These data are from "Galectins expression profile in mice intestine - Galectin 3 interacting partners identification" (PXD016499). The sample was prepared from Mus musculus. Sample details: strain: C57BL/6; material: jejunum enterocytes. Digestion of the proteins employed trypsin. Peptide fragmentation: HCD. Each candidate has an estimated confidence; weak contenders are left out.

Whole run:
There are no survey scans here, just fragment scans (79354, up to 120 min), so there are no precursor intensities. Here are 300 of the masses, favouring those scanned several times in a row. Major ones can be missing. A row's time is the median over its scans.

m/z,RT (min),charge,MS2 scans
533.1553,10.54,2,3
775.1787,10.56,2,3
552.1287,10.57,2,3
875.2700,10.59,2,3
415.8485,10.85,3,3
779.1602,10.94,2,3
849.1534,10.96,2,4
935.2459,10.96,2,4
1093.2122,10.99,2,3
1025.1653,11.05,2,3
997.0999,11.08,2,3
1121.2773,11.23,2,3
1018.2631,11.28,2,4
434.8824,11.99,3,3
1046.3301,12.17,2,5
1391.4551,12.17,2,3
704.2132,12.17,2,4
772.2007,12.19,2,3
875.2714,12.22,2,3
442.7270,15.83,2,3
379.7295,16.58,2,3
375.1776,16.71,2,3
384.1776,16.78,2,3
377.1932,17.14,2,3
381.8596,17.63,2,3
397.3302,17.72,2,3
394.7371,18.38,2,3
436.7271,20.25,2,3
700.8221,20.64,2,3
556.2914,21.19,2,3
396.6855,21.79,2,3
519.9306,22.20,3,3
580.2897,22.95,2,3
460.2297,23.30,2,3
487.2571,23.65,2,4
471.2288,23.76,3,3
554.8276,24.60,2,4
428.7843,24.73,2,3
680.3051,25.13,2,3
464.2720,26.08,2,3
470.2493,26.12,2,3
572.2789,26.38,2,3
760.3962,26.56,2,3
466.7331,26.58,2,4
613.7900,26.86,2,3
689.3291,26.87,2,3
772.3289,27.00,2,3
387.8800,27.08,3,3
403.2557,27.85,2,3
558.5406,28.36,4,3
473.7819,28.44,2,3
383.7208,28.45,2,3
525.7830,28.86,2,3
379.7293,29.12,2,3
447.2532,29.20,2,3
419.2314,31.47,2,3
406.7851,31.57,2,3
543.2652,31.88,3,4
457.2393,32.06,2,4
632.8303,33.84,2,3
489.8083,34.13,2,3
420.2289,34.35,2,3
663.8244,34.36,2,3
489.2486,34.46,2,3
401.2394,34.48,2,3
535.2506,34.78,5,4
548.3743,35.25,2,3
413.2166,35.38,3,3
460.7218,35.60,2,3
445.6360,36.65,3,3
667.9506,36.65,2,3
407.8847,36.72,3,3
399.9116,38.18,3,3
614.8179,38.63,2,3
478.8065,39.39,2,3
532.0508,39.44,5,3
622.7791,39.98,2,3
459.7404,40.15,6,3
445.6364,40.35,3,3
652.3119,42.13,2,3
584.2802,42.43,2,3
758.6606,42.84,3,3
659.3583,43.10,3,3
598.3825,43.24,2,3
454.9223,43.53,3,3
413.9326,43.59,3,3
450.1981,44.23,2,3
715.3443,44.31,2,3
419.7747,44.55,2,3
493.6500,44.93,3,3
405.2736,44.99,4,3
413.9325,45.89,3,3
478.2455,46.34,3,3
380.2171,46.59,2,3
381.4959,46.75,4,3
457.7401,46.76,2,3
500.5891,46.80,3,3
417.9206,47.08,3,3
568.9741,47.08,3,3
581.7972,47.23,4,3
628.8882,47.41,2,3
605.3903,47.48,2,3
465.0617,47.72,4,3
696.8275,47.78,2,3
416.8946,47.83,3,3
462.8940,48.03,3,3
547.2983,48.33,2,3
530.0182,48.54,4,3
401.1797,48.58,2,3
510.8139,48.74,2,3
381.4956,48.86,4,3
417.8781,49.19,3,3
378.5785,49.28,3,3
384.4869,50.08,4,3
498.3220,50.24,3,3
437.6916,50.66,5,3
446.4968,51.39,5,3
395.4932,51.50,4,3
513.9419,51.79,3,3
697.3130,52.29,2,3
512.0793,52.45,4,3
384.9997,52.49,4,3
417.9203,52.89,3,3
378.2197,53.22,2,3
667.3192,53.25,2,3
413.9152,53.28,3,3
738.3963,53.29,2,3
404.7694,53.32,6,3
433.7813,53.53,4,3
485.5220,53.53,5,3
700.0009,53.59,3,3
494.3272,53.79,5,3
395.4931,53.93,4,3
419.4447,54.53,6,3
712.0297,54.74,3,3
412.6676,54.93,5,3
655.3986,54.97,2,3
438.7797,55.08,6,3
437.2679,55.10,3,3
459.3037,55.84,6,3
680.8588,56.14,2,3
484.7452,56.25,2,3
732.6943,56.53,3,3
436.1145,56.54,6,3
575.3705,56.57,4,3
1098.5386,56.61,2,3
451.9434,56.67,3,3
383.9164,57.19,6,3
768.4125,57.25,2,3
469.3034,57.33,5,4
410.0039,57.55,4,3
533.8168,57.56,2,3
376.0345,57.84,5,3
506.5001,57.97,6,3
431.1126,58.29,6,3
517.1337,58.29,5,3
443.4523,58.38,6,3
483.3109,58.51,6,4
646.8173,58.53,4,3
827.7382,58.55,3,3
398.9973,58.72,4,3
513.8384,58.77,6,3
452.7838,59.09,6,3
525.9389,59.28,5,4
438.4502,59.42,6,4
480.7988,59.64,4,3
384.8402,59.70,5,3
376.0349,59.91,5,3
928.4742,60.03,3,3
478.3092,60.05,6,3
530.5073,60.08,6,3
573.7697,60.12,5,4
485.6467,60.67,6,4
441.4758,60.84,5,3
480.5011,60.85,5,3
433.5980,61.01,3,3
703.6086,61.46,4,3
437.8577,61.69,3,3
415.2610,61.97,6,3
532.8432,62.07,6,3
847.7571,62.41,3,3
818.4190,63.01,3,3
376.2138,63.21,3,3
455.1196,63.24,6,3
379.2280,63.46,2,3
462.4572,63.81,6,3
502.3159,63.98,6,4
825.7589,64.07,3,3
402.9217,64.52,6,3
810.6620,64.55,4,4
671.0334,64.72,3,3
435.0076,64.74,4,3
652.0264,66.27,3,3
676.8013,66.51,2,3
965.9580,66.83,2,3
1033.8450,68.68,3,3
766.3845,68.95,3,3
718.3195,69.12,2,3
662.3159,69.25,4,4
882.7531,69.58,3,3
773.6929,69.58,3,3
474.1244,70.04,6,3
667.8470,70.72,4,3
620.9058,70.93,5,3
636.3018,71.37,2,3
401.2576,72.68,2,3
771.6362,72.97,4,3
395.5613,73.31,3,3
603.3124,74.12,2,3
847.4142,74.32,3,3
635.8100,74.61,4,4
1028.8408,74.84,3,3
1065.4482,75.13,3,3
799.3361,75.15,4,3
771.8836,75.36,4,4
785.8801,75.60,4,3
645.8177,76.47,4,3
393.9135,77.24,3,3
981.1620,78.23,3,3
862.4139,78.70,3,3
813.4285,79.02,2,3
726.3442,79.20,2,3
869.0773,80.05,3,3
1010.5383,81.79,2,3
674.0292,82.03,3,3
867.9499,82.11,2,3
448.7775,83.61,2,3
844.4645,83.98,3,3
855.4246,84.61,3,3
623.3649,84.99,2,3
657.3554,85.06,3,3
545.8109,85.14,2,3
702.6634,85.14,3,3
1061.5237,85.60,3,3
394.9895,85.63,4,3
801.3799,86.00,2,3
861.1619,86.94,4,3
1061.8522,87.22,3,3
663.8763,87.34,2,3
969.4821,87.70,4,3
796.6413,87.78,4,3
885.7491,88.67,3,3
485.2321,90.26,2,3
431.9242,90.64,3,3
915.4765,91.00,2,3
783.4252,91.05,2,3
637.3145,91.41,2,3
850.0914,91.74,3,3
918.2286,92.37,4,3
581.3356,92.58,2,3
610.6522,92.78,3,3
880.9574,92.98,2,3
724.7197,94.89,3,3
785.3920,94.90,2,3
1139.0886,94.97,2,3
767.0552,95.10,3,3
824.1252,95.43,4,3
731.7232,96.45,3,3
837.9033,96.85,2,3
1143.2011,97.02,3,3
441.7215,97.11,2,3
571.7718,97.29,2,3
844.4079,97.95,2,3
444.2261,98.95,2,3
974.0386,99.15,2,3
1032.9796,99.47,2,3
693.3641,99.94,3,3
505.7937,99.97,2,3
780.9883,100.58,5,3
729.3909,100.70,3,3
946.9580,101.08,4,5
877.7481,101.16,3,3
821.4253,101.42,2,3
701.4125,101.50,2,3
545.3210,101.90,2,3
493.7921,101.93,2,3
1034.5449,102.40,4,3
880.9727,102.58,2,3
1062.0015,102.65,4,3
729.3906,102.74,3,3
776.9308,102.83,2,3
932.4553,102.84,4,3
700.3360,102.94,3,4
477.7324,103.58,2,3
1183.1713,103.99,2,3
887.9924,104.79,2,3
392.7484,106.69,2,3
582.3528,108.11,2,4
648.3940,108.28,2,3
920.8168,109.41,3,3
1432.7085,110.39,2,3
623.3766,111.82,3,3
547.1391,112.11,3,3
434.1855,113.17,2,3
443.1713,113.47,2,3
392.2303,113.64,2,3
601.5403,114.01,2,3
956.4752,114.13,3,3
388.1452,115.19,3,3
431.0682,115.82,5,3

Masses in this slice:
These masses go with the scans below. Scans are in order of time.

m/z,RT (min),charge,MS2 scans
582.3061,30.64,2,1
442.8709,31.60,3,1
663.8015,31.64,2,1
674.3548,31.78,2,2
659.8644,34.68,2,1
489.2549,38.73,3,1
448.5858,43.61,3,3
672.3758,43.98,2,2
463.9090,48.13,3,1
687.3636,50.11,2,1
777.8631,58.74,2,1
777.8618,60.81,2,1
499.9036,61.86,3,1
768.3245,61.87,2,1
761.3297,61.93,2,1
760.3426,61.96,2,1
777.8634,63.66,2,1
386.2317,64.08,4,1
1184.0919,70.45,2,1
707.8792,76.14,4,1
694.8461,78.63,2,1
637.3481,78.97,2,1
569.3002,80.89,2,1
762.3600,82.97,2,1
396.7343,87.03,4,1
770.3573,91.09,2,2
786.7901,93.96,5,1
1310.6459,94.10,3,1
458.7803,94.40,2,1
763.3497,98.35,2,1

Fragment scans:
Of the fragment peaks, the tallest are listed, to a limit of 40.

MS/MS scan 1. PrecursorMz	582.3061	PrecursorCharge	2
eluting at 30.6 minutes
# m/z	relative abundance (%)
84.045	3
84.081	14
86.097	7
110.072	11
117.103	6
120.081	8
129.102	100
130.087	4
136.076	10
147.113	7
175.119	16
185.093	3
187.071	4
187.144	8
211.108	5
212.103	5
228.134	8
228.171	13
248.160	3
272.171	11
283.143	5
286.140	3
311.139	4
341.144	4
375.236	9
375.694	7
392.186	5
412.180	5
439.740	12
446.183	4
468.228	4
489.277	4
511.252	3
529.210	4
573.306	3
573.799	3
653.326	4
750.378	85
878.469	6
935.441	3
Putative peptide: ADVKPYDVTR - confident, 99%
Interpreted peaks: y1 +R (175.119) | y3 +VT (375.236) | y5 +YD (653.326) | y6 +P (750.378) | y6^2 (375.694) | y7 +K (878.469) | y7^2 (439.740) | y8^2 +V (489.277) | b2 +AD (187.071) | b3 +V (286.140) | p-H2O^2 (573.306) | p-NH3^2 (573.799) | imm K-NH3 (84.081) | imm Y (136.076)

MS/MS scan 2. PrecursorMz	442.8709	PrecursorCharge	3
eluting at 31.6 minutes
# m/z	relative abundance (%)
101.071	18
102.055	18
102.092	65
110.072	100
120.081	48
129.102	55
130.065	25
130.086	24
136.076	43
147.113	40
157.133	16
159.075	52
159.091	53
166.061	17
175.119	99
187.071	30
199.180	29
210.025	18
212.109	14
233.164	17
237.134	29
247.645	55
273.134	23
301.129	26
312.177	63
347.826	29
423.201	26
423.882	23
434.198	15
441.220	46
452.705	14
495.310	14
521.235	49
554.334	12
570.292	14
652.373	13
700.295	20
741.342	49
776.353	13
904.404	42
Putative peptide: DAVHYGGWEHR - confident, 99%
Interpreted peaks: y1 +R (175.119) | y2 +H (312.177) | y3 +E (441.220) | y6 +GGW (741.342) | y7 +Y (904.404) | y7^2 (452.705) | y8^2 +H (521.235) | y8^3 (347.826) | b2 +DA (187.071) | b4 +VH (423.201) | y3-H2O^2 (212.109) | a2 (159.075) | int. VH (237.134) | int. HY-CO (273.134) | int. HY (301.129) | imm E (102.055) | imm H (110.072) | imm Y (136.076) | imm W (159.091)

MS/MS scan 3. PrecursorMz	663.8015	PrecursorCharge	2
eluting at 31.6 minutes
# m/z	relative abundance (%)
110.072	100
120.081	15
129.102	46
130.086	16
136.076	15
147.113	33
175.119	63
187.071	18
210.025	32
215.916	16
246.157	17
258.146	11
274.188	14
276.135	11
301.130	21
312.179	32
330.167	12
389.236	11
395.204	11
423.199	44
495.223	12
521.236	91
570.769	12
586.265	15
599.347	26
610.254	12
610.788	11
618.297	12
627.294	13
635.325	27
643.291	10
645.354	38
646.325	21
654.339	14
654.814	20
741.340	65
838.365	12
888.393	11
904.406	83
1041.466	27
The same neutral mass as scan 2, in a different charge state and at about the same time. Shared peaks include scan 2's b2, b4, y1, y2, y6, y7 and y8^2.
Putative peptide: DAVHYGGWEHR - confident, 99%
Interpreted peaks: y1 +R (175.119) | y2 +H (312.179) | y4 +WE (627.294) | y6 +GG (741.340) | y7 +Y (904.406) | y8 +H (1041.466) | y8^2 (521.236) | y9^2 +V (570.769) | b2 +DA (187.071) | b4 +VH (423.199) | b5 +Y (586.265) | b6 +G (643.291) | a3 (258.146) | a4 (395.204) | int. HY (301.130) | imm H (110.072) | imm Y (136.076)

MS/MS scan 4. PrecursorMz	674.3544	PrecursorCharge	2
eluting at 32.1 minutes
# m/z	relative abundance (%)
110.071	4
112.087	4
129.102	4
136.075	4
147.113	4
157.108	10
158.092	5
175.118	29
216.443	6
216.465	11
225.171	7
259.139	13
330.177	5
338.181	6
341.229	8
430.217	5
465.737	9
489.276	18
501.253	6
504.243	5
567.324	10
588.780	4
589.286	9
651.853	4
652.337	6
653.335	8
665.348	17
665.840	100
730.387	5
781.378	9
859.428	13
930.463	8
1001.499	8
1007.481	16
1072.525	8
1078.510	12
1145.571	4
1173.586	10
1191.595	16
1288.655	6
Putative peptide: RLAPEYEAAATR - confident, 99%
Interpreted peaks: y1 +R (175.118) | y5 (489.276) | y7 +YE (781.378) | y9 +PE (1007.481) | y9^2 (504.243) | y10 +A (1078.510) | y11 +L (1191.595) | b3 +RLA (341.229) | b5 +PE (567.324) | b6 +Y (730.387) | b7 +E (859.428) | b7^2 (430.217) | b8 +A (930.463) | b8^2 (465.737) | b9 +A (1001.499) | b9^2 (501.253) | b11 +AT (1173.586) | y1-H2O (157.108) | y1-NH3 (158.092) | y2-NH3 (259.139) | y3-NH3 (330.177) | p-H2O^2 (665.348) | p-NH3^2 (665.840) | imm R-NH3 (112.087) | imm Y (136.075)

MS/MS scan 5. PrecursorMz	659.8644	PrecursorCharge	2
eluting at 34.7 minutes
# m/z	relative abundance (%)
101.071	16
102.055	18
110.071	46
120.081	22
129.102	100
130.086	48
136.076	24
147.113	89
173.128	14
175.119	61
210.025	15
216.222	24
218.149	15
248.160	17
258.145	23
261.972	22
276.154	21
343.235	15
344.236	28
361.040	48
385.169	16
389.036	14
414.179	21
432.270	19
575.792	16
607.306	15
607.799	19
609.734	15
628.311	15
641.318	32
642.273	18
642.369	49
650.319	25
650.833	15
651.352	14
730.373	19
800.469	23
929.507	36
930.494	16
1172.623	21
Putative peptide: IRELIESTTEK - tentative, 60%
Interpreted peaks: y1 +K (147.113) | y2 +E (276.154) | b10 (1172.623) | y1-H2O (129.102) | y1-NH3 (130.086) | y2-H2O (258.145) | p-NH3^2 (651.352) | imm E (102.055)

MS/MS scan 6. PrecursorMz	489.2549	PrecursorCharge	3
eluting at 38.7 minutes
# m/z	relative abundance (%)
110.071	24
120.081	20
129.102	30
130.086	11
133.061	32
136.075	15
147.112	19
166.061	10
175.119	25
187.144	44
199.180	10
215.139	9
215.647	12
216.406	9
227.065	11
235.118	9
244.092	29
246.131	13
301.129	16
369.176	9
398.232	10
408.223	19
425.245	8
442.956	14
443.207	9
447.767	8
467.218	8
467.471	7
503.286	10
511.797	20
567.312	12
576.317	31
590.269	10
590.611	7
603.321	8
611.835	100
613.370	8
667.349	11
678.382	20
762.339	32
Putative peptide: DQAEQVLHDVRR - confident, 99%
Interpreted peaks: y1 +R (175.119) | y3^2 +VR (215.647) | y6^2 +LHD (398.232) | y7^2 +V (447.767) | y8^2 +Q (511.797) | y9^2 +E (576.317) | y10^2 +A (611.835) | y10^3 (408.223) | b2 +DQ (244.092) | y8-NH3^2 (503.286) | y9-H2O^2 (567.312) | y10-NH3^2 (603.321) | y11-NH3^2 (667.349) | b2-NH3 (227.065) | imm H (110.071)

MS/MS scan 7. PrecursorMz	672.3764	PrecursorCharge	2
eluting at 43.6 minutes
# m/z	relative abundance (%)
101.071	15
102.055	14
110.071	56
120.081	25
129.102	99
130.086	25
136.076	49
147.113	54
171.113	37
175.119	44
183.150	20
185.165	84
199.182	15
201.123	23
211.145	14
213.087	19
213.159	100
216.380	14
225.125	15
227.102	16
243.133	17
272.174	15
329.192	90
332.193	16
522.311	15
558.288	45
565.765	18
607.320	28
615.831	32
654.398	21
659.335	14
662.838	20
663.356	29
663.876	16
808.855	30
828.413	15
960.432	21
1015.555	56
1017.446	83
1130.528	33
Putative peptide: LPPLPPREDGPR - fairly confident, 90%
Interpreted peaks: y1 +R (175.119) | y2 +P (272.174) | y3 +G (329.192) | y11^2 (615.831) | b2 +LP (211.145) | b9 (1015.555) | y11-NH3^2 (607.320) | a2 (183.150) | imm E (102.055)

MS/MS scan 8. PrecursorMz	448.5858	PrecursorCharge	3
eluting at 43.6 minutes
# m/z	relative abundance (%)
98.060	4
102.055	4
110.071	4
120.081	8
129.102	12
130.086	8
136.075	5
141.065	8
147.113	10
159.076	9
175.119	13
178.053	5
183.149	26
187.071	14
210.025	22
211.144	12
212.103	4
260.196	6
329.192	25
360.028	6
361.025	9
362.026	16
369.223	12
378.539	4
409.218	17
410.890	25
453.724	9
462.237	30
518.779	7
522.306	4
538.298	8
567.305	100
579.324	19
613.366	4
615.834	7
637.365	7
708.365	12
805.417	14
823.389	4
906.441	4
Same neutral mass as scan 7, in a different charge state and at about the same time. Shared peaks include scan 7's b2, y1, y3 and y11^2.
Putative peptide: LPPLPPREDGPR - confident, 99%
Interpreted peaks: y1 +R (175.119) | y3 +GP (329.192) | y8^2 (462.237) | y9^2 +L (518.779) | y10^2 +P (567.305) | y10^3 (378.539) | y11^2 +P (615.834) | y11^3 (410.890) | b2 +LP (211.144) | y8-NH3 (906.441) | y8-NH3^2 (453.724) | a2 (183.149) | imm E (102.055)
Another precursor seems to contribute: ADEGISFR, 2+, precursor 447.72. Ions: b2 (187.071) | y3 (409.218) | y4 (522.306) | y5 (579.324) | y6 (708.365) | y7 (823.389)

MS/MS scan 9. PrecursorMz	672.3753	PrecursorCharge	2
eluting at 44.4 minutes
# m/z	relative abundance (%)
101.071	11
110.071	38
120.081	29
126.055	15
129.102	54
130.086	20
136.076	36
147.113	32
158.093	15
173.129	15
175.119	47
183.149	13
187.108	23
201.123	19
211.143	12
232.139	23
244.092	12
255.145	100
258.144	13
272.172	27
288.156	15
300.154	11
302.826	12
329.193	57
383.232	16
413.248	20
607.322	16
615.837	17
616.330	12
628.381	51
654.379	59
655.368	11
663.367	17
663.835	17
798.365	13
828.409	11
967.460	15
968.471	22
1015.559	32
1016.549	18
Same neutral mass as scan 8, in a different charge state. Shared peaks include that scan's b2, y1, y3 and y11^2.
Putative peptide: LPPLPPREDGPR - fairly confident, 90%
Interpreted peaks: y1 +R (175.119) | y2 +P (272.172) | y3 +G (329.193) | y11^2 (615.837) | b2 +LP (211.143) | b9 (1015.559) | y1-NH3 (158.093) | y2-NH3 (255.145) | y11-NH3^2 (607.322) | a2 (183.149) | p-H2O^2 (663.367)

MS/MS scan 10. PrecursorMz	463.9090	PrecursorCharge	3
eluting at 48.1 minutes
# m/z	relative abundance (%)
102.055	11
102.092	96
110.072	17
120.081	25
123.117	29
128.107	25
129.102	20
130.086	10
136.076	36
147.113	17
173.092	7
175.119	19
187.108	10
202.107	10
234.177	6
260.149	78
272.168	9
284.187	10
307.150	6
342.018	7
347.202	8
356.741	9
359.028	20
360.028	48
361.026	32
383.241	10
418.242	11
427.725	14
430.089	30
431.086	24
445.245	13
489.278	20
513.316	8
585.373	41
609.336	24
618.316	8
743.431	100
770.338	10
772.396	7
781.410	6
Relative to scan 4, this peptide measures about 42.01 Da heavier. Recurring here: that scan's y1 and y5. Moved by the same mass: that scan's b3 to 383.241, b5 to 609.336, b6 to 772.396.
Putative peptide: (+42.01)-RLAPEYEAAATR - leaning, 75%
Interpreted peaks: y1 +R (175.119) | y3 +AT (347.202) | y4 +A (418.242) | y5 +A (489.278) | y6 +E (618.316) | b3 +(+42.01)-RLA (383.241) | b5 +PE (609.336) | b6 +Y (772.396) | imm E (102.055) | imm Y (136.076)

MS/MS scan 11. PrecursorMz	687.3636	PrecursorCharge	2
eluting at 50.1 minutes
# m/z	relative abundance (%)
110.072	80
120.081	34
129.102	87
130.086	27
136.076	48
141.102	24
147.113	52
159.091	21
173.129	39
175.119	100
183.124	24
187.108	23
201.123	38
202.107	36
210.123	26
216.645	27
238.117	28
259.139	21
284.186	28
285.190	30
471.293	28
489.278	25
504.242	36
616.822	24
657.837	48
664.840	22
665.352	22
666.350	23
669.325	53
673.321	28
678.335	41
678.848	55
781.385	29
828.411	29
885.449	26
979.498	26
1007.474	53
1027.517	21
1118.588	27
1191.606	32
Relative to scan 4, the neutral mass is about 26.02 Da heavier. The peaks in common include that scan's y1, y5, y7, y9, y9^2 and y11. Shifted by that mass: scan 4's b7 to 885.449, b9 to 1027.517.
Putative peptide: (+26.02)-RLAPEYEAAATR - fairly confident, 85%
Interpreted peaks: y1 +R (175.119) | y5 (489.278) | y7 +YE (781.385) | y9 +PE (1007.474) | y9^2 (504.242) | y11 +LA (1191.606) | b1 +(+26.02)-R (183.124) | b7 (885.449) | b9 +AA (1027.517) | y2-NH3 (259.139) | p-NH3^2 (678.848) | imm Y (136.076)

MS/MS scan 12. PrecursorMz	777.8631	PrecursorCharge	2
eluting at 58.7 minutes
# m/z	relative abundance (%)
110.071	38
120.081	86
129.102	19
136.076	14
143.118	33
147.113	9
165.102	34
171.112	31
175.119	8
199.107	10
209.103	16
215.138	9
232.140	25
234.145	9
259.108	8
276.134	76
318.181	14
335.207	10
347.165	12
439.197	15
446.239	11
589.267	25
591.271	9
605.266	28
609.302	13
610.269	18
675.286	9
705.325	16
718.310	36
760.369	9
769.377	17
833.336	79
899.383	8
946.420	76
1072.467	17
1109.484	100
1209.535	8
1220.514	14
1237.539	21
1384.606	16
Putative peptide: AVFQYIDENQD(+57.02)R - leaning, 70%
Interpreted peaks: y1 +R (175.119) | y2 +D(+57.02) (347.165) | y4 +NQ (589.267) | y5 +E (718.310) | y6 +D (833.336) | y7 +I (946.420) | y8 +Y (1109.484) | y9 +Q (1237.539) | y10 +F (1384.606) | b2 +AV (171.112) | b3 +F (318.181) | b4 +Q (446.239) | b5 +Y (609.302) | y9-NH3 (1220.514) | y9-H2O^2 (610.269) | a2 (143.118) | int. FQ (276.134) | int. FQY (439.197) | imm F (120.081) | imm Y (136.076)

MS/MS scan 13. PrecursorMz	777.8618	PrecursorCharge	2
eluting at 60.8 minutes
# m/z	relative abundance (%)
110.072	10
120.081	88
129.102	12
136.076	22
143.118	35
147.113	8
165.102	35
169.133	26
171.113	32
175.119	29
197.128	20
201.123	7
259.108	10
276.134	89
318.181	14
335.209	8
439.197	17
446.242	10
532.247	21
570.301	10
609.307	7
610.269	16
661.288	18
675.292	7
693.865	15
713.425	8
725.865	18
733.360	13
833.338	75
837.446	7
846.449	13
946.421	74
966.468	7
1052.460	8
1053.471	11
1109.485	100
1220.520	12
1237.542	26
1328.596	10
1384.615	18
Putative peptide: AVFQYID(+57.02)ENQDR - leaning, 75%
Interpreted peaks: y1 +R (175.119) | y4 +NQD (532.247) | y5 +E (661.288) | y6 +D(+57.02) (833.338) | y7 +I (946.421) | y8 +Y (1109.485) | y9 +Q (1237.542) | y10 +F (1384.615) | b2 +AV (171.113) | b3 +F (318.181) | b4 +Q (446.242) | b5 +Y (609.307) | y9-NH3 (1220.520) | y9-H2O^2 (610.269) | a2 (143.118) | int. FQ (276.134) | int. FQY (439.197) | imm F (120.081) | imm Y (136.076)

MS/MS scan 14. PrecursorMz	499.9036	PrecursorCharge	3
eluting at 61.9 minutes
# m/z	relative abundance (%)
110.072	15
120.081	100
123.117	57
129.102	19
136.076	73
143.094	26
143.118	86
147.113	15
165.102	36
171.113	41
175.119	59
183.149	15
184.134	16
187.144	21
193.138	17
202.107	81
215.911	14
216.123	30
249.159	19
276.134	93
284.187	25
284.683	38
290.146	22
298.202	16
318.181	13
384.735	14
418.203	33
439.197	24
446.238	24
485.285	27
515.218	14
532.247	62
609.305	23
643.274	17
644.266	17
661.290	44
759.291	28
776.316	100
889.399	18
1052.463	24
Putative peptide: AVFQYIDENQDR - confident, 99%
Interpreted peaks: y1 +R (175.119) | y2 +D (290.146) | y3 +Q (418.203) | y4 +N (532.247) | y5 +E (661.290) | y6 +D (776.316) | y7 +I (889.399) | y8 +Y (1052.463) | b2 +AV (171.113) | b3 +F (318.181) | b4 +Q (446.238) | b5 +Y (609.305) | y4-NH3 (515.218) | y5-H2O (643.274) | y5-NH3 (644.266) | y6-NH3 (759.291) | a2 (143.118) | int. FQ (276.134) | int. FQY (439.197) | imm F (120.081) | imm Y (136.076)

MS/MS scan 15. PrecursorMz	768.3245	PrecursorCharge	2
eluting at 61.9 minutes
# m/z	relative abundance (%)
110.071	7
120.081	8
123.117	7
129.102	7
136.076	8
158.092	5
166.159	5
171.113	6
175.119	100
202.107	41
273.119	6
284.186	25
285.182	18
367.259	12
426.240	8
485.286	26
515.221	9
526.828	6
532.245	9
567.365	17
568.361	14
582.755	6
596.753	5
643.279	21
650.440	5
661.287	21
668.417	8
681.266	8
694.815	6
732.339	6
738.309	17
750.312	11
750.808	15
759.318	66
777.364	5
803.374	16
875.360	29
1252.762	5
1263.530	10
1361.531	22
Putative peptide: AVFQYIDENQDR, carrying a calcium ion in place of two protons (+37.947 Da) at an undetermined site - doubtful, 35%
Interpreted peaks: y1 +R (175.119) | y4 +NQD (532.245) | y5 +E (661.287) | b2 +AV (171.113) | b7 (875.360) | b11 (1361.531) | y1-NH3 (158.092) | y2-NH3 (273.119) | y4-NH3 (515.221) | y5-H2O (643.279) | p-H2O^2 (759.318) | imm F (120.081) | imm Y (136.076)

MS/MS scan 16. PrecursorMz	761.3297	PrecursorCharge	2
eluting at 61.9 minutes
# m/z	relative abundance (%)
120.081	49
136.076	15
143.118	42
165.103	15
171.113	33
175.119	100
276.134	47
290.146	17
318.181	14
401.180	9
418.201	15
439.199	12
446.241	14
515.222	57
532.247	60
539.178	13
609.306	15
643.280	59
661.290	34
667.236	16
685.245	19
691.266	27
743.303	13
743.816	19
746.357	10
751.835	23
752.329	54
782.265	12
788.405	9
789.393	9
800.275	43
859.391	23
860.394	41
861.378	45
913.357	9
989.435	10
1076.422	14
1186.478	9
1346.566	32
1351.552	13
Against scan 14, the neutral mass is about 23.96 Da heavier. Recurring here: scan 14's b3, b4, b5, y1, y2, y3, y4 and y5. Moved by the same mass: scan 14's y6 to 800.275, y7 to 913.357, y8 to 1076.422.
Putative peptide: AVFQYIDENQDR with an aluminium ion in place of three protons (+23.958 Da) (unlocalised) - fairly confident, 90%
Interpreted peaks: y1 +R (175.119) | y2 +D (290.146) | y3 +Q (418.201) | y4 +N (532.247) | y5 +E (661.290) | y6 +D(+23.96) (800.275) | y7 +I (913.357) | y8 +Y (1076.422) | y10 +FQ (1351.552) | b2 +AV (171.113) | b3 +F (318.181) | b4 +Q (446.241) | b5 +Y (609.306) | b7 +ID(+23.96) (861.378) | y3-NH3 (401.180) | y4-NH3 (515.222) | y5-H2O (643.280) | y6-H2O (782.265) | y9-H2O (1186.478) | a2 (143.118) | p-H2O^2 (752.329) | int. FQ (276.134) | int. FQY (439.199) | imm F (120.081) | imm Y (136.076)

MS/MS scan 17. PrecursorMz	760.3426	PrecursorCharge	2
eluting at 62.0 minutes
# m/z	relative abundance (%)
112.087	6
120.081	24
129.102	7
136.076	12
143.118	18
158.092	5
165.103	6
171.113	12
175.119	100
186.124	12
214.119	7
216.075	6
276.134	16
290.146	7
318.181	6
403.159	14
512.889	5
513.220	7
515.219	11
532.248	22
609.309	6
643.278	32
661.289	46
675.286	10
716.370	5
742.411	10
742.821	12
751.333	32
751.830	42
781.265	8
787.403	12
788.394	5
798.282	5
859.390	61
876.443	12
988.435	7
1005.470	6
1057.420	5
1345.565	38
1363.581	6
Against scan 14, this peptide measures about 21.98 Da heavier. Shared peaks include that scan's b2, b3, b5, y1, y2, y4 and y5.
Putative peptide: AVFQYIDENQDR with a sodium ion in place of a proton (+21.982 Da); the site is not settled - fairly confident, 90%
Interpreted peaks: y1 +R (175.119) | y2 +D (290.146) | y4 +NQ (532.248) | y5 +E (661.289) | y10^2 (675.286) | b2 +AV (171.113) | b3 +F (318.181) | b5 +QY (609.309) | b7 +ID(+21.98) (859.390) | b8 +E (988.435) | b11 +NQD (1345.565) | y1-NH3 (158.092) | y4-NH3 (515.219) | y5-H2O (643.278) | y6-NH3 (781.265) | y8-NH3 (1057.420) | a2 (143.118) | p-H2O^2 (751.333) | p-NH3^2 (751.830) | int. FQ (276.134) | imm R-NH3 (112.087) | imm F (120.081) | imm Y (136.076)

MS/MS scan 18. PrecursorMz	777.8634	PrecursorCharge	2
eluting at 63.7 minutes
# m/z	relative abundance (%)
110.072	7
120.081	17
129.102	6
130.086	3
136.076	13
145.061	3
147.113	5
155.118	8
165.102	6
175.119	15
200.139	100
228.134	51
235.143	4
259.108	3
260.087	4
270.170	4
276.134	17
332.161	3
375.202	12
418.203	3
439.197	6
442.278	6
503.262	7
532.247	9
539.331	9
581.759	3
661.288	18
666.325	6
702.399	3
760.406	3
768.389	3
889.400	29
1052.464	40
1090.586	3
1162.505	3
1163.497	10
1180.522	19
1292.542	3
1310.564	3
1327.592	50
Relative to scan 14, this peptide measures about 57.02 Da heavier. Shared peaks include that scan's y1, y3, y4, y5, y7 and y8. Shifted by that mass: scan 14's b2 to 228.134, b3 to 375.202, b4 to 503.262, b5 to 666.325.
Putative peptide: (+57.02)-AVFQYIDENQDR - leaning, 65%
Interpreted peaks: y1 +R (175.119) | y3 +QD (418.203) | y4 +N (532.247) | y5 +E (661.288) | y7 +ID (889.400) | y8 +Y (1052.464) | y9 +Q (1180.522) | y10 +F (1327.592) | b2 +(+57.02)-AV (228.134) | b3 +F (375.202) | b4 +Q (503.262) | b5 +Y (666.325) | y9-H2O (1162.505) | y9-NH3 (1163.497) | y9-H2O^2 (581.759) | y10-NH3 (1310.564) | a2 (200.139) | int. FQ (276.134) | int. FQY (439.197) | imm F (120.081) | imm Y (136.076)

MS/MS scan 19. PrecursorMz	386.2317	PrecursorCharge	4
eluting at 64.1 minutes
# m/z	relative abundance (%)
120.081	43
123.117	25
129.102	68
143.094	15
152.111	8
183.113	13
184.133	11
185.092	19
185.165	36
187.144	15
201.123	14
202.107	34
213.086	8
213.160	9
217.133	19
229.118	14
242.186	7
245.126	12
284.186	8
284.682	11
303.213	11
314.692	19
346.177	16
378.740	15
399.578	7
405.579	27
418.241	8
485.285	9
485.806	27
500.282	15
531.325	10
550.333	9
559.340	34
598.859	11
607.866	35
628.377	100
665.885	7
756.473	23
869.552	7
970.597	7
Putative peptide: VLDPFTIKPLDRK - confident, 99%
Interpreted peaks: y2 +RK (303.213) | y2^2 (152.111) | y3 +D (418.241) | y4 +L (531.325) | y5 +P (628.377) | y5^2 (314.692) | y6 +K (756.473) | y6^2 (378.740) | y7 +I (869.552) | y8 +T (970.597) | y8^2 (485.806) | y9^2 +F (559.340) | y10^2 +P (607.866) | y10^3 (405.579) | b2 +VL (213.160) | y1-H2O (129.102) | y9-H2O^2 (550.333) | y10-H2O^2 (598.859) | a2 (185.165) | int. DP-CO (185.092) | int. LD-CO (201.123) | int. DP (213.086) | int. PF-CO (217.133) | int. LD (229.118) | int. IK (242.186) | int. PF (245.126) | int. PFT (346.177) | imm F (120.081)

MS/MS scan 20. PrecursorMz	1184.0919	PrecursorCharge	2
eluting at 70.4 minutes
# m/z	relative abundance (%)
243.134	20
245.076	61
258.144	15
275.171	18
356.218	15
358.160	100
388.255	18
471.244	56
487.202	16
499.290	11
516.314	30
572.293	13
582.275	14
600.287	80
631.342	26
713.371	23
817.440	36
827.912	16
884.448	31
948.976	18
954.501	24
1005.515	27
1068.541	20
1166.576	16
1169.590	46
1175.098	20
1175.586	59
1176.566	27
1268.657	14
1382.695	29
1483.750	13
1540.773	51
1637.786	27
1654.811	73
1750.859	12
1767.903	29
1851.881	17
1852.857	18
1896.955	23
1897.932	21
Putative peptide: DEILEINGTNVTNHSVDQLQK - confident, 99%
Interpreted peaks: y2 +QK (275.171) | y3 +L (388.255) | y4 +Q (516.314) | y5 +D (631.342) | y7 +SV (817.440) | y8 +H (954.501) | y9 +N (1068.541) | y10 +T (1169.590) | y11 +V (1268.657) | y12 +N (1382.695) | y13 +T (1483.750) | y14 +G (1540.773) | y15 +N (1654.811) | y15^2 (827.912) | y16 +I (1767.903) | y17 +E (1896.955) | y17^2 (948.976) | y18^2 +L (1005.515) | b2 +DE (245.076) | b3 +I (358.160) | b4 +L (471.244) | b5 +E (600.287) | b6 +I (713.371) | b15 (1637.786) | b17 +VD (1851.881) | y2-NH3 (258.144) | y4-NH3 (499.290) | y16-NH3 (1750.859) | b5-H2O (582.275) | a5 (572.293) | p-NH3^2 (1175.586) | int. EI (243.134) | int. EIL (356.218)

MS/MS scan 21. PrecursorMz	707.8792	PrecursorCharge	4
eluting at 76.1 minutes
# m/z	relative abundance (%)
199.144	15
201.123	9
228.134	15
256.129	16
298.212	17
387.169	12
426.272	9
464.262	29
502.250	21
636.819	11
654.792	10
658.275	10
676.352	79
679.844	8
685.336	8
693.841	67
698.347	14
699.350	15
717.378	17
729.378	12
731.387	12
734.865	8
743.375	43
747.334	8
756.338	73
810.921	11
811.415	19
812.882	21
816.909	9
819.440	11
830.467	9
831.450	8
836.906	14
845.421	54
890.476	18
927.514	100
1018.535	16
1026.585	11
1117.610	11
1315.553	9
Putative peptide: TELHLNHLAENNVFGIVPLSKPEEK - fairly confident, 90%
Interpreted peaks: y4 (502.250) | y6 +SK (717.378) | y7 +L (830.467) | y8 +P (927.514) | y8^2 (464.262) | y9 +V (1026.585) | b7 (845.421) | b11^2 (636.819) | b12^2 +N (693.841) | b13^2 +V (743.375) | b14^2 +F (816.909) | b12-NH3^2 (685.336) | b13-NH3^2 (734.865) | b15-NH3^2 (836.906) | int. LS (201.123) | int. LN (228.134) | int. PLSK (426.272)
Another precursor seems to contribute: VVVVQAISALC(+57.02)QK, 2+, precursor 707.91. Ions: b2 (199.144) | b3 (298.212) | y7 (819.440) | y8 (890.476) | y9 (1018.535) | y10 (1117.610)

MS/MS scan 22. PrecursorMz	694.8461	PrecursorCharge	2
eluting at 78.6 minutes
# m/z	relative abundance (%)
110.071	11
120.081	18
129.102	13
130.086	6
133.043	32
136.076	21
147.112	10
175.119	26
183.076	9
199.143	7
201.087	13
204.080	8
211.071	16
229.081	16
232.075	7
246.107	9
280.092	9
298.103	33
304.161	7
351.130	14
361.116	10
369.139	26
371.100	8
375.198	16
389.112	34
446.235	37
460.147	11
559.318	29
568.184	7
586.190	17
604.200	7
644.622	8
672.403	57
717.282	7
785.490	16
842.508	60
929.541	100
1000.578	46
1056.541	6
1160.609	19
Putative peptide: (+42.01)-ADC(+57.02)ASGILLAAER - fairly confident, 85%
Interpreted peaks: y1 +R (175.119) | y2 +E (304.161) | y3 +A (375.198) | y4 +A (446.235) | y5 +L (559.318) | y6 +L (672.403) | y7 +I (785.490) | y8 +G (842.508) | y9 +S (929.541) | y10 +A (1000.578) | y11 +C(+57.02) (1160.609) | b2 +(+42.01)-AD (229.081) | b3 +C(+57.02) (389.112) | b4 +A (460.147) | b6 +SG (604.200) | b7 +I (717.282) | b2-H2O (211.071) | b3-H2O (371.100) | b6-H2O (586.190) | a2 (201.087) | a3 (361.116) | int. C(+57.02)A-CO (204.080) | int. C(+57.02)A (232.075) | imm C(cam) (133.043)

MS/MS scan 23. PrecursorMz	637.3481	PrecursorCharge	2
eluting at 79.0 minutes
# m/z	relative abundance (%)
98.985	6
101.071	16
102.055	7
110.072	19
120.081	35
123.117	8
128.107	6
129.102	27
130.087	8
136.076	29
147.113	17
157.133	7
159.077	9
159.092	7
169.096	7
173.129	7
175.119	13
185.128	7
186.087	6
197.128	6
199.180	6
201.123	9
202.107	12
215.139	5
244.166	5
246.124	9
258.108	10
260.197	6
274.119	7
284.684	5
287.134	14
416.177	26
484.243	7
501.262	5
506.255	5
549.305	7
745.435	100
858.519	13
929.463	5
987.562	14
Putative peptide: TGQEIPVNLRF - confident, 99%
Interpreted peaks: y6 (745.435) | y7 +I (858.519) | y8 +E (987.562) | b2 +TG (159.077) | b3 +Q (287.134) | b4 +E (416.177) | int. GQ (186.087) | int. PV (197.128) | int. QE (258.108) | imm Q (101.071) | imm E (102.055) | imm F (120.081)

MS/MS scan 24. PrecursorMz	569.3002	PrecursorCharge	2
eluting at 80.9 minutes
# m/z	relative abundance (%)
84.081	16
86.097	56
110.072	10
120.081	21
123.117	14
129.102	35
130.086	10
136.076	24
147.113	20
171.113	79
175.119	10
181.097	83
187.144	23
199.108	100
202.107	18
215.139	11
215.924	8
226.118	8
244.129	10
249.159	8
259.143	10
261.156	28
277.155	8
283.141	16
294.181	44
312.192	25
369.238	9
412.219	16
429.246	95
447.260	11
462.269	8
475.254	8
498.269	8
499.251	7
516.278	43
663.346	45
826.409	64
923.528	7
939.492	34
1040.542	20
Putative peptide: no reliable match

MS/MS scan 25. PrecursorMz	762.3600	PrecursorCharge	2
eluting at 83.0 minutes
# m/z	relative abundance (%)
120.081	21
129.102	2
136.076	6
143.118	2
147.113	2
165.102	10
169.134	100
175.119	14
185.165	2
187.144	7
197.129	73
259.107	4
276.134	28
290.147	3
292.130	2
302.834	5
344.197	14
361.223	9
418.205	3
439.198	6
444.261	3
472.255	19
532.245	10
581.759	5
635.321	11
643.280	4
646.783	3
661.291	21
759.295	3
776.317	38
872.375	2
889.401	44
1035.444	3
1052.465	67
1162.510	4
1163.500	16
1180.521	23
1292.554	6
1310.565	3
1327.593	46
Compared with scan 14, the neutral mass is about 26.02 Da heavier. The peaks in common include scan 14's y1, y2, y3, y4, y5, y6, y7 and y8. Moved by the same mass: that scan's b2 to 197.129, b3 to 344.197, b4 to 472.255, b5 to 635.321.
Putative peptide: (+26.02)-AVFQYIDENQDR - fairly confident, 85%
Interpreted peaks: y1 +R (175.119) | y2 +D (290.147) | y3 +Q (418.205) | y4 +N (532.245) | y5 +E (661.291) | y6 +D (776.317) | y7 +I (889.401) | y8 +Y (1052.465) | y9 +Q (1180.521) | y10 +F (1327.593) | b2 +(+26.02)-AV (197.129) | b3 +F (344.197) | b4 +Q (472.255) | b5 +Y (635.321) | y5-H2O (643.280) | y6-NH3 (759.295) | y7-NH3 (872.375) | y8-NH3 (1035.444) | y9-H2O (1162.510) | y9-NH3 (1163.500) | y9-H2O^2 (581.759) | y10-NH3 (1310.565) | a2 (169.134) | a4 (444.261) | int. FQ (276.134) | int. QY (292.130) | int. FQY (439.198) | imm F (120.081) | imm Y (136.076)

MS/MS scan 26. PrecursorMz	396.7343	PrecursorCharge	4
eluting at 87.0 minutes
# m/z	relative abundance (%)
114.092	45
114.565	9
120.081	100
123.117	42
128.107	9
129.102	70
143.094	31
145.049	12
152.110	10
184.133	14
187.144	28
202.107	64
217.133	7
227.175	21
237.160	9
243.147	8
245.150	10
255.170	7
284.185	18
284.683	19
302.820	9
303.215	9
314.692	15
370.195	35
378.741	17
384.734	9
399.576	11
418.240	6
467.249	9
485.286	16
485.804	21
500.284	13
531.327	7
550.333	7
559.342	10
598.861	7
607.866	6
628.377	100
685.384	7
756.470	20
Against scan 19, the neutral mass is about 42.01 Da heavier. Shared peaks include scan 19's y4, y5, y5^2, y6, y6^2, y8^2, y9^2 and y10^2. Moved by the same mass: that scan's b2 to 255.170.
Putative peptide: (+42.01)-VLDPFTIKPLDRK - fairly confident, 85%
Interpreted peaks: y2 +RK (303.215) | y2^2 (152.110) | y3 +D (418.240) | y4 +L (531.327) | y5 +P (628.377) | y5^2 (314.692) | y6 +K (756.470) | y6^2 (378.741) | y8^2 +TI (485.804) | y9^2 +F (559.342) | y10^2 +P (607.866) | b2 +(+42.01)-VL (255.170) | b3 +D (370.195) | b4 +P (467.249) | y1-H2O (129.102) | y9-H2O^2 (550.333) | y10-H2O^2 (598.861) | b2-H2O (237.160) | a1 (114.092) | a2 (227.175) | imm F (120.081)

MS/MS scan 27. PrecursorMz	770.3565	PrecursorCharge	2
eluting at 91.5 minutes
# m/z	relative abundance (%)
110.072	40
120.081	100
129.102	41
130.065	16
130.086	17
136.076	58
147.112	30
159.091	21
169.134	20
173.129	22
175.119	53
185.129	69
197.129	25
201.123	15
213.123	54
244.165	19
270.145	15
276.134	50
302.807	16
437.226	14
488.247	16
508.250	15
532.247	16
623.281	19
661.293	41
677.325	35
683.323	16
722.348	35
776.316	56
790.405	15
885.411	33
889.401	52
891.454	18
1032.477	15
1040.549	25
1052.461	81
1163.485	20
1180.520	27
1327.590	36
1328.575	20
Against scan 14, this peptide measures about 42.01 Da heavier. Recurring here: that scan's y1, y4, y5, y6, y7 and y8. Shifted by that mass: that scan's b2 to 213.123, b4 to 488.247.
Putative peptide: (+42.01)-AVFQYIDENQDR - leaning, 80%
Interpreted peaks: y1 +R (175.119) | y4 +NQD (532.247) | y5 +E (661.293) | y6 +D (776.316) | y7 +I (889.401) | y8 +Y (1052.461) | y9 +Q (1180.520) | y10 +F (1327.590) | b2 +(+42.01)-AV (213.123) | b4 +FQ (488.247) | y9-NH3 (1163.485) | a2 (185.129) | int. FQ (276.134) | imm F (120.081) | imm Y (136.076)

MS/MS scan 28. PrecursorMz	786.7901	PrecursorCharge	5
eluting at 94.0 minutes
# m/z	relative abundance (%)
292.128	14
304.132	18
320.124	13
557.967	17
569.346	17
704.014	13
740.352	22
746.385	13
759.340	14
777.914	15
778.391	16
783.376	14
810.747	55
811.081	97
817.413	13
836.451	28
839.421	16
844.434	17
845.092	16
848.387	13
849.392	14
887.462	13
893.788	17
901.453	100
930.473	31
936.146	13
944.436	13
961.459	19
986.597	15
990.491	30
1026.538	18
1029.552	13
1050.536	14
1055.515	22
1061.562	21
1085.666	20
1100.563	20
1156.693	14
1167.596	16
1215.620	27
Putative peptide: GFDTEALNIYQFTPPHYYTPPYLTAKPEVTYHR - fairly confident, 90%
Interpreted peaks: y7 (901.453) | y8 +K (1029.552) | y9 +A (1100.563) | y14^2 (836.451) | y14^3 (557.967) | y19^3 (778.391) | y20^2 +P (1215.620) | y20^3 (810.747) | y21^3 +T (844.434) | y23^3 +QF (936.146) | y24^3 +Y (990.491) | b3 +GFD (320.124) | b8 (848.387) | b9 +I (961.459) | b9-NH3 (944.436) | a3 (292.128) | p-NH3^5 (783.376) | y20^3 isotope (811.081) | b8 isotope (849.392)

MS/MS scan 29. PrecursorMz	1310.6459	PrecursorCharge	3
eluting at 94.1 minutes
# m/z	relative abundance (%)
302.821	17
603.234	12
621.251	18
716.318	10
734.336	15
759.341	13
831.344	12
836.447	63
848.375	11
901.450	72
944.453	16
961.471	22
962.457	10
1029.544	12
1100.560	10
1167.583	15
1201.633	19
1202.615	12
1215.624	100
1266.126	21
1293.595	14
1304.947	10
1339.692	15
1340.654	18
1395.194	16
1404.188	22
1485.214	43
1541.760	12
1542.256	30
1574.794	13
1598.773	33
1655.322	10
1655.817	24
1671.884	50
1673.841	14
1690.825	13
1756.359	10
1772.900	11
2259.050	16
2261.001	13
Same neutral mass as scan 28, in a different charge state and at about the same time. Recurring here: that scan's b8, b9, y7, y8, y14^2 and y20^2.
Putative peptide: GFDTEALNIYQFTPPHYYTPPYLTAKPEVTYHR - fairly confident, 90%
Interpreted peaks: y7 (901.450) | y8 +K (1029.544) | y10 +TA (1201.633) | y14 (1671.884) | y14^2 (836.447) | y15 +T (1772.900) | y20^2 (1215.624) | y21^2 +T (1266.126) | y22^2 +F (1339.692) | y24^2 +YQ (1485.214) | y25^2 +I (1541.760) | y26^2 +N (1598.773) | y27^2 +L (1655.322) | b6 (621.251) | b7 +L (734.336) | b8 +N (848.375) | b9 +I (961.471) | b19 (2259.050) | y23-NH3^2 (1395.194) | b6-H2O (603.234) | b7-H2O (716.318) | b8-NH3 (831.344) | b9-NH3 (944.453) | p-NH3^3 (1304.947) | int. PPHYYT (759.341) | y25^2 isotope (1542.256) | y27^2 isotope (1655.817)

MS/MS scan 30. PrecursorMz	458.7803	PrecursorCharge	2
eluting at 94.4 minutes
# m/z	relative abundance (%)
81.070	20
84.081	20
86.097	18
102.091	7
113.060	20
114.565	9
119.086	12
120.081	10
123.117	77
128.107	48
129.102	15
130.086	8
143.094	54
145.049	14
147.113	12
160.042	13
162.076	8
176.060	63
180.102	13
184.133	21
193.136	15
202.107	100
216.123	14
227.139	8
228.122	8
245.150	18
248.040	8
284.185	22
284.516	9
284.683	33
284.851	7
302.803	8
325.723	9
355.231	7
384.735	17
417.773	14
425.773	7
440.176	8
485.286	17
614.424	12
Putative peptide: (+42.01)-LM(+15.99)LLQIK - doubtful, 30%
Interpreted peaks: y1 +K (147.113) | y5 (614.424) | y1-H2O (129.102) | y1-NH3 (130.086) | a1 (128.107) | imm K-NH3 (84.081) | imm L/I (86.097)

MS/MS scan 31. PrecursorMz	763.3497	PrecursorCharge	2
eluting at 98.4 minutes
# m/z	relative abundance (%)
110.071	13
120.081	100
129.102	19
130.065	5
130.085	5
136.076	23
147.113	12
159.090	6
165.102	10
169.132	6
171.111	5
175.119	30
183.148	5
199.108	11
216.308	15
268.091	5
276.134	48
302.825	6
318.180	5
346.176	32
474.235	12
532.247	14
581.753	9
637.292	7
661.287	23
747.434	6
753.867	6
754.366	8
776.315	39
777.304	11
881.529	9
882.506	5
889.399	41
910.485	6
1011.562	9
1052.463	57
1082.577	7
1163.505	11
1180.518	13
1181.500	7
Relative to scan 14, the neutral mass is about 28.00 Da heavier. The peaks in common include scan 14's y1, y4, y5, y6, y7 and y8. Shifted by that mass: scan 14's b2 to 199.108, b3 to 346.176, b4 to 474.235, b5 to 637.292.
Putative peptide: (+27.99)-AVFQYIDENQDR - fairly confident, 90%
Interpreted peaks: y1 +R (175.119) | y4 +NQD (532.247) | y5 +E (661.287) | y6 +D (776.315) | y7 +I (889.399) | y8 +Y (1052.463) | y9 +Q (1180.518) | b2 +(+27.99)-AV (199.108) | b3 +F (346.176) | b4 +Q (474.235) | b5 +Y (637.292) | y9-NH3 (1163.505) | y9-H2O^2 (581.753) | a2 (171.111) | a3 (318.180) | int. FQ (276.134) | imm F (120.081) | imm Y (136.076)

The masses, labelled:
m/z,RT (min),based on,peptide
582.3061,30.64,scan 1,ADVKPYDVTR
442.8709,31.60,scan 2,DAVHYGGWEHR
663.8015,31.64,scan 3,DAVHYGGWEHR
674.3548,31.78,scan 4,RLAPEYEAAATR
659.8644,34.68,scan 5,IRELIESTTEK (uncertain)
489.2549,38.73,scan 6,DQAEQVLHDVRR
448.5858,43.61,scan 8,LPPLPPREDGPR
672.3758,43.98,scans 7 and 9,LPPLPPREDGPR
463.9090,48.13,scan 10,(+42.01)-RLAPEYEAAATR (uncertain)
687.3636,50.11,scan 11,(+26.02)-RLAPEYEAAATR
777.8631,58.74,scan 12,AVFQYIDENQD(+57.02)R (uncertain)
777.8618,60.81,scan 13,AVFQYID(+57.02)ENQDR (uncertain)
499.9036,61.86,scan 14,AVFQYIDENQDR
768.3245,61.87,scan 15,AVFQYIDENQDR with a calcium ion in place of two protons (+37.947 Da); the site is not settled (only a guess)
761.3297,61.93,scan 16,"AVFQYIDENQDR and an aluminium ion in place of three protons (+23.958 Da), position not fixed by the fragments"
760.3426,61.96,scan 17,AVFQYIDENQDR + a sodium ion in place of a proton (+21.982 Da) (site open)
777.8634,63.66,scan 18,(+57.02)-AVFQYIDENQDR (uncertain)
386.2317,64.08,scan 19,VLDPFTIKPLDRK
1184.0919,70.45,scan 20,DEILEINGTNVTNHSVDQLQK
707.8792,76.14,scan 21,TELHLNHLAENNVFGIVPLSKPEEK
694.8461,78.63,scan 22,(+42.01)-ADC(+57.02)ASGILLAAER
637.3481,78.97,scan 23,TGQEIPVNLRF
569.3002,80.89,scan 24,unassigned
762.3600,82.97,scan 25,(+26.02)-AVFQYIDENQDR
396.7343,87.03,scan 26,(+42.01)-VLDPFTIKPLDRK
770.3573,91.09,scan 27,(+42.01)-AVFQYIDENQDR (uncertain)
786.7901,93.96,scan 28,GFDTEALNIYQFTPPHYYTPPYLTAKPEVTYHR
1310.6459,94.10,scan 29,GFDTEALNIYQFTPPHYYTPPYLTAKPEVTYHR
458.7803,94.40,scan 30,(+42.01)-LM(+15.99)LLQIK (only a guess)
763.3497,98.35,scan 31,(+27.99)-AVFQYIDENQDR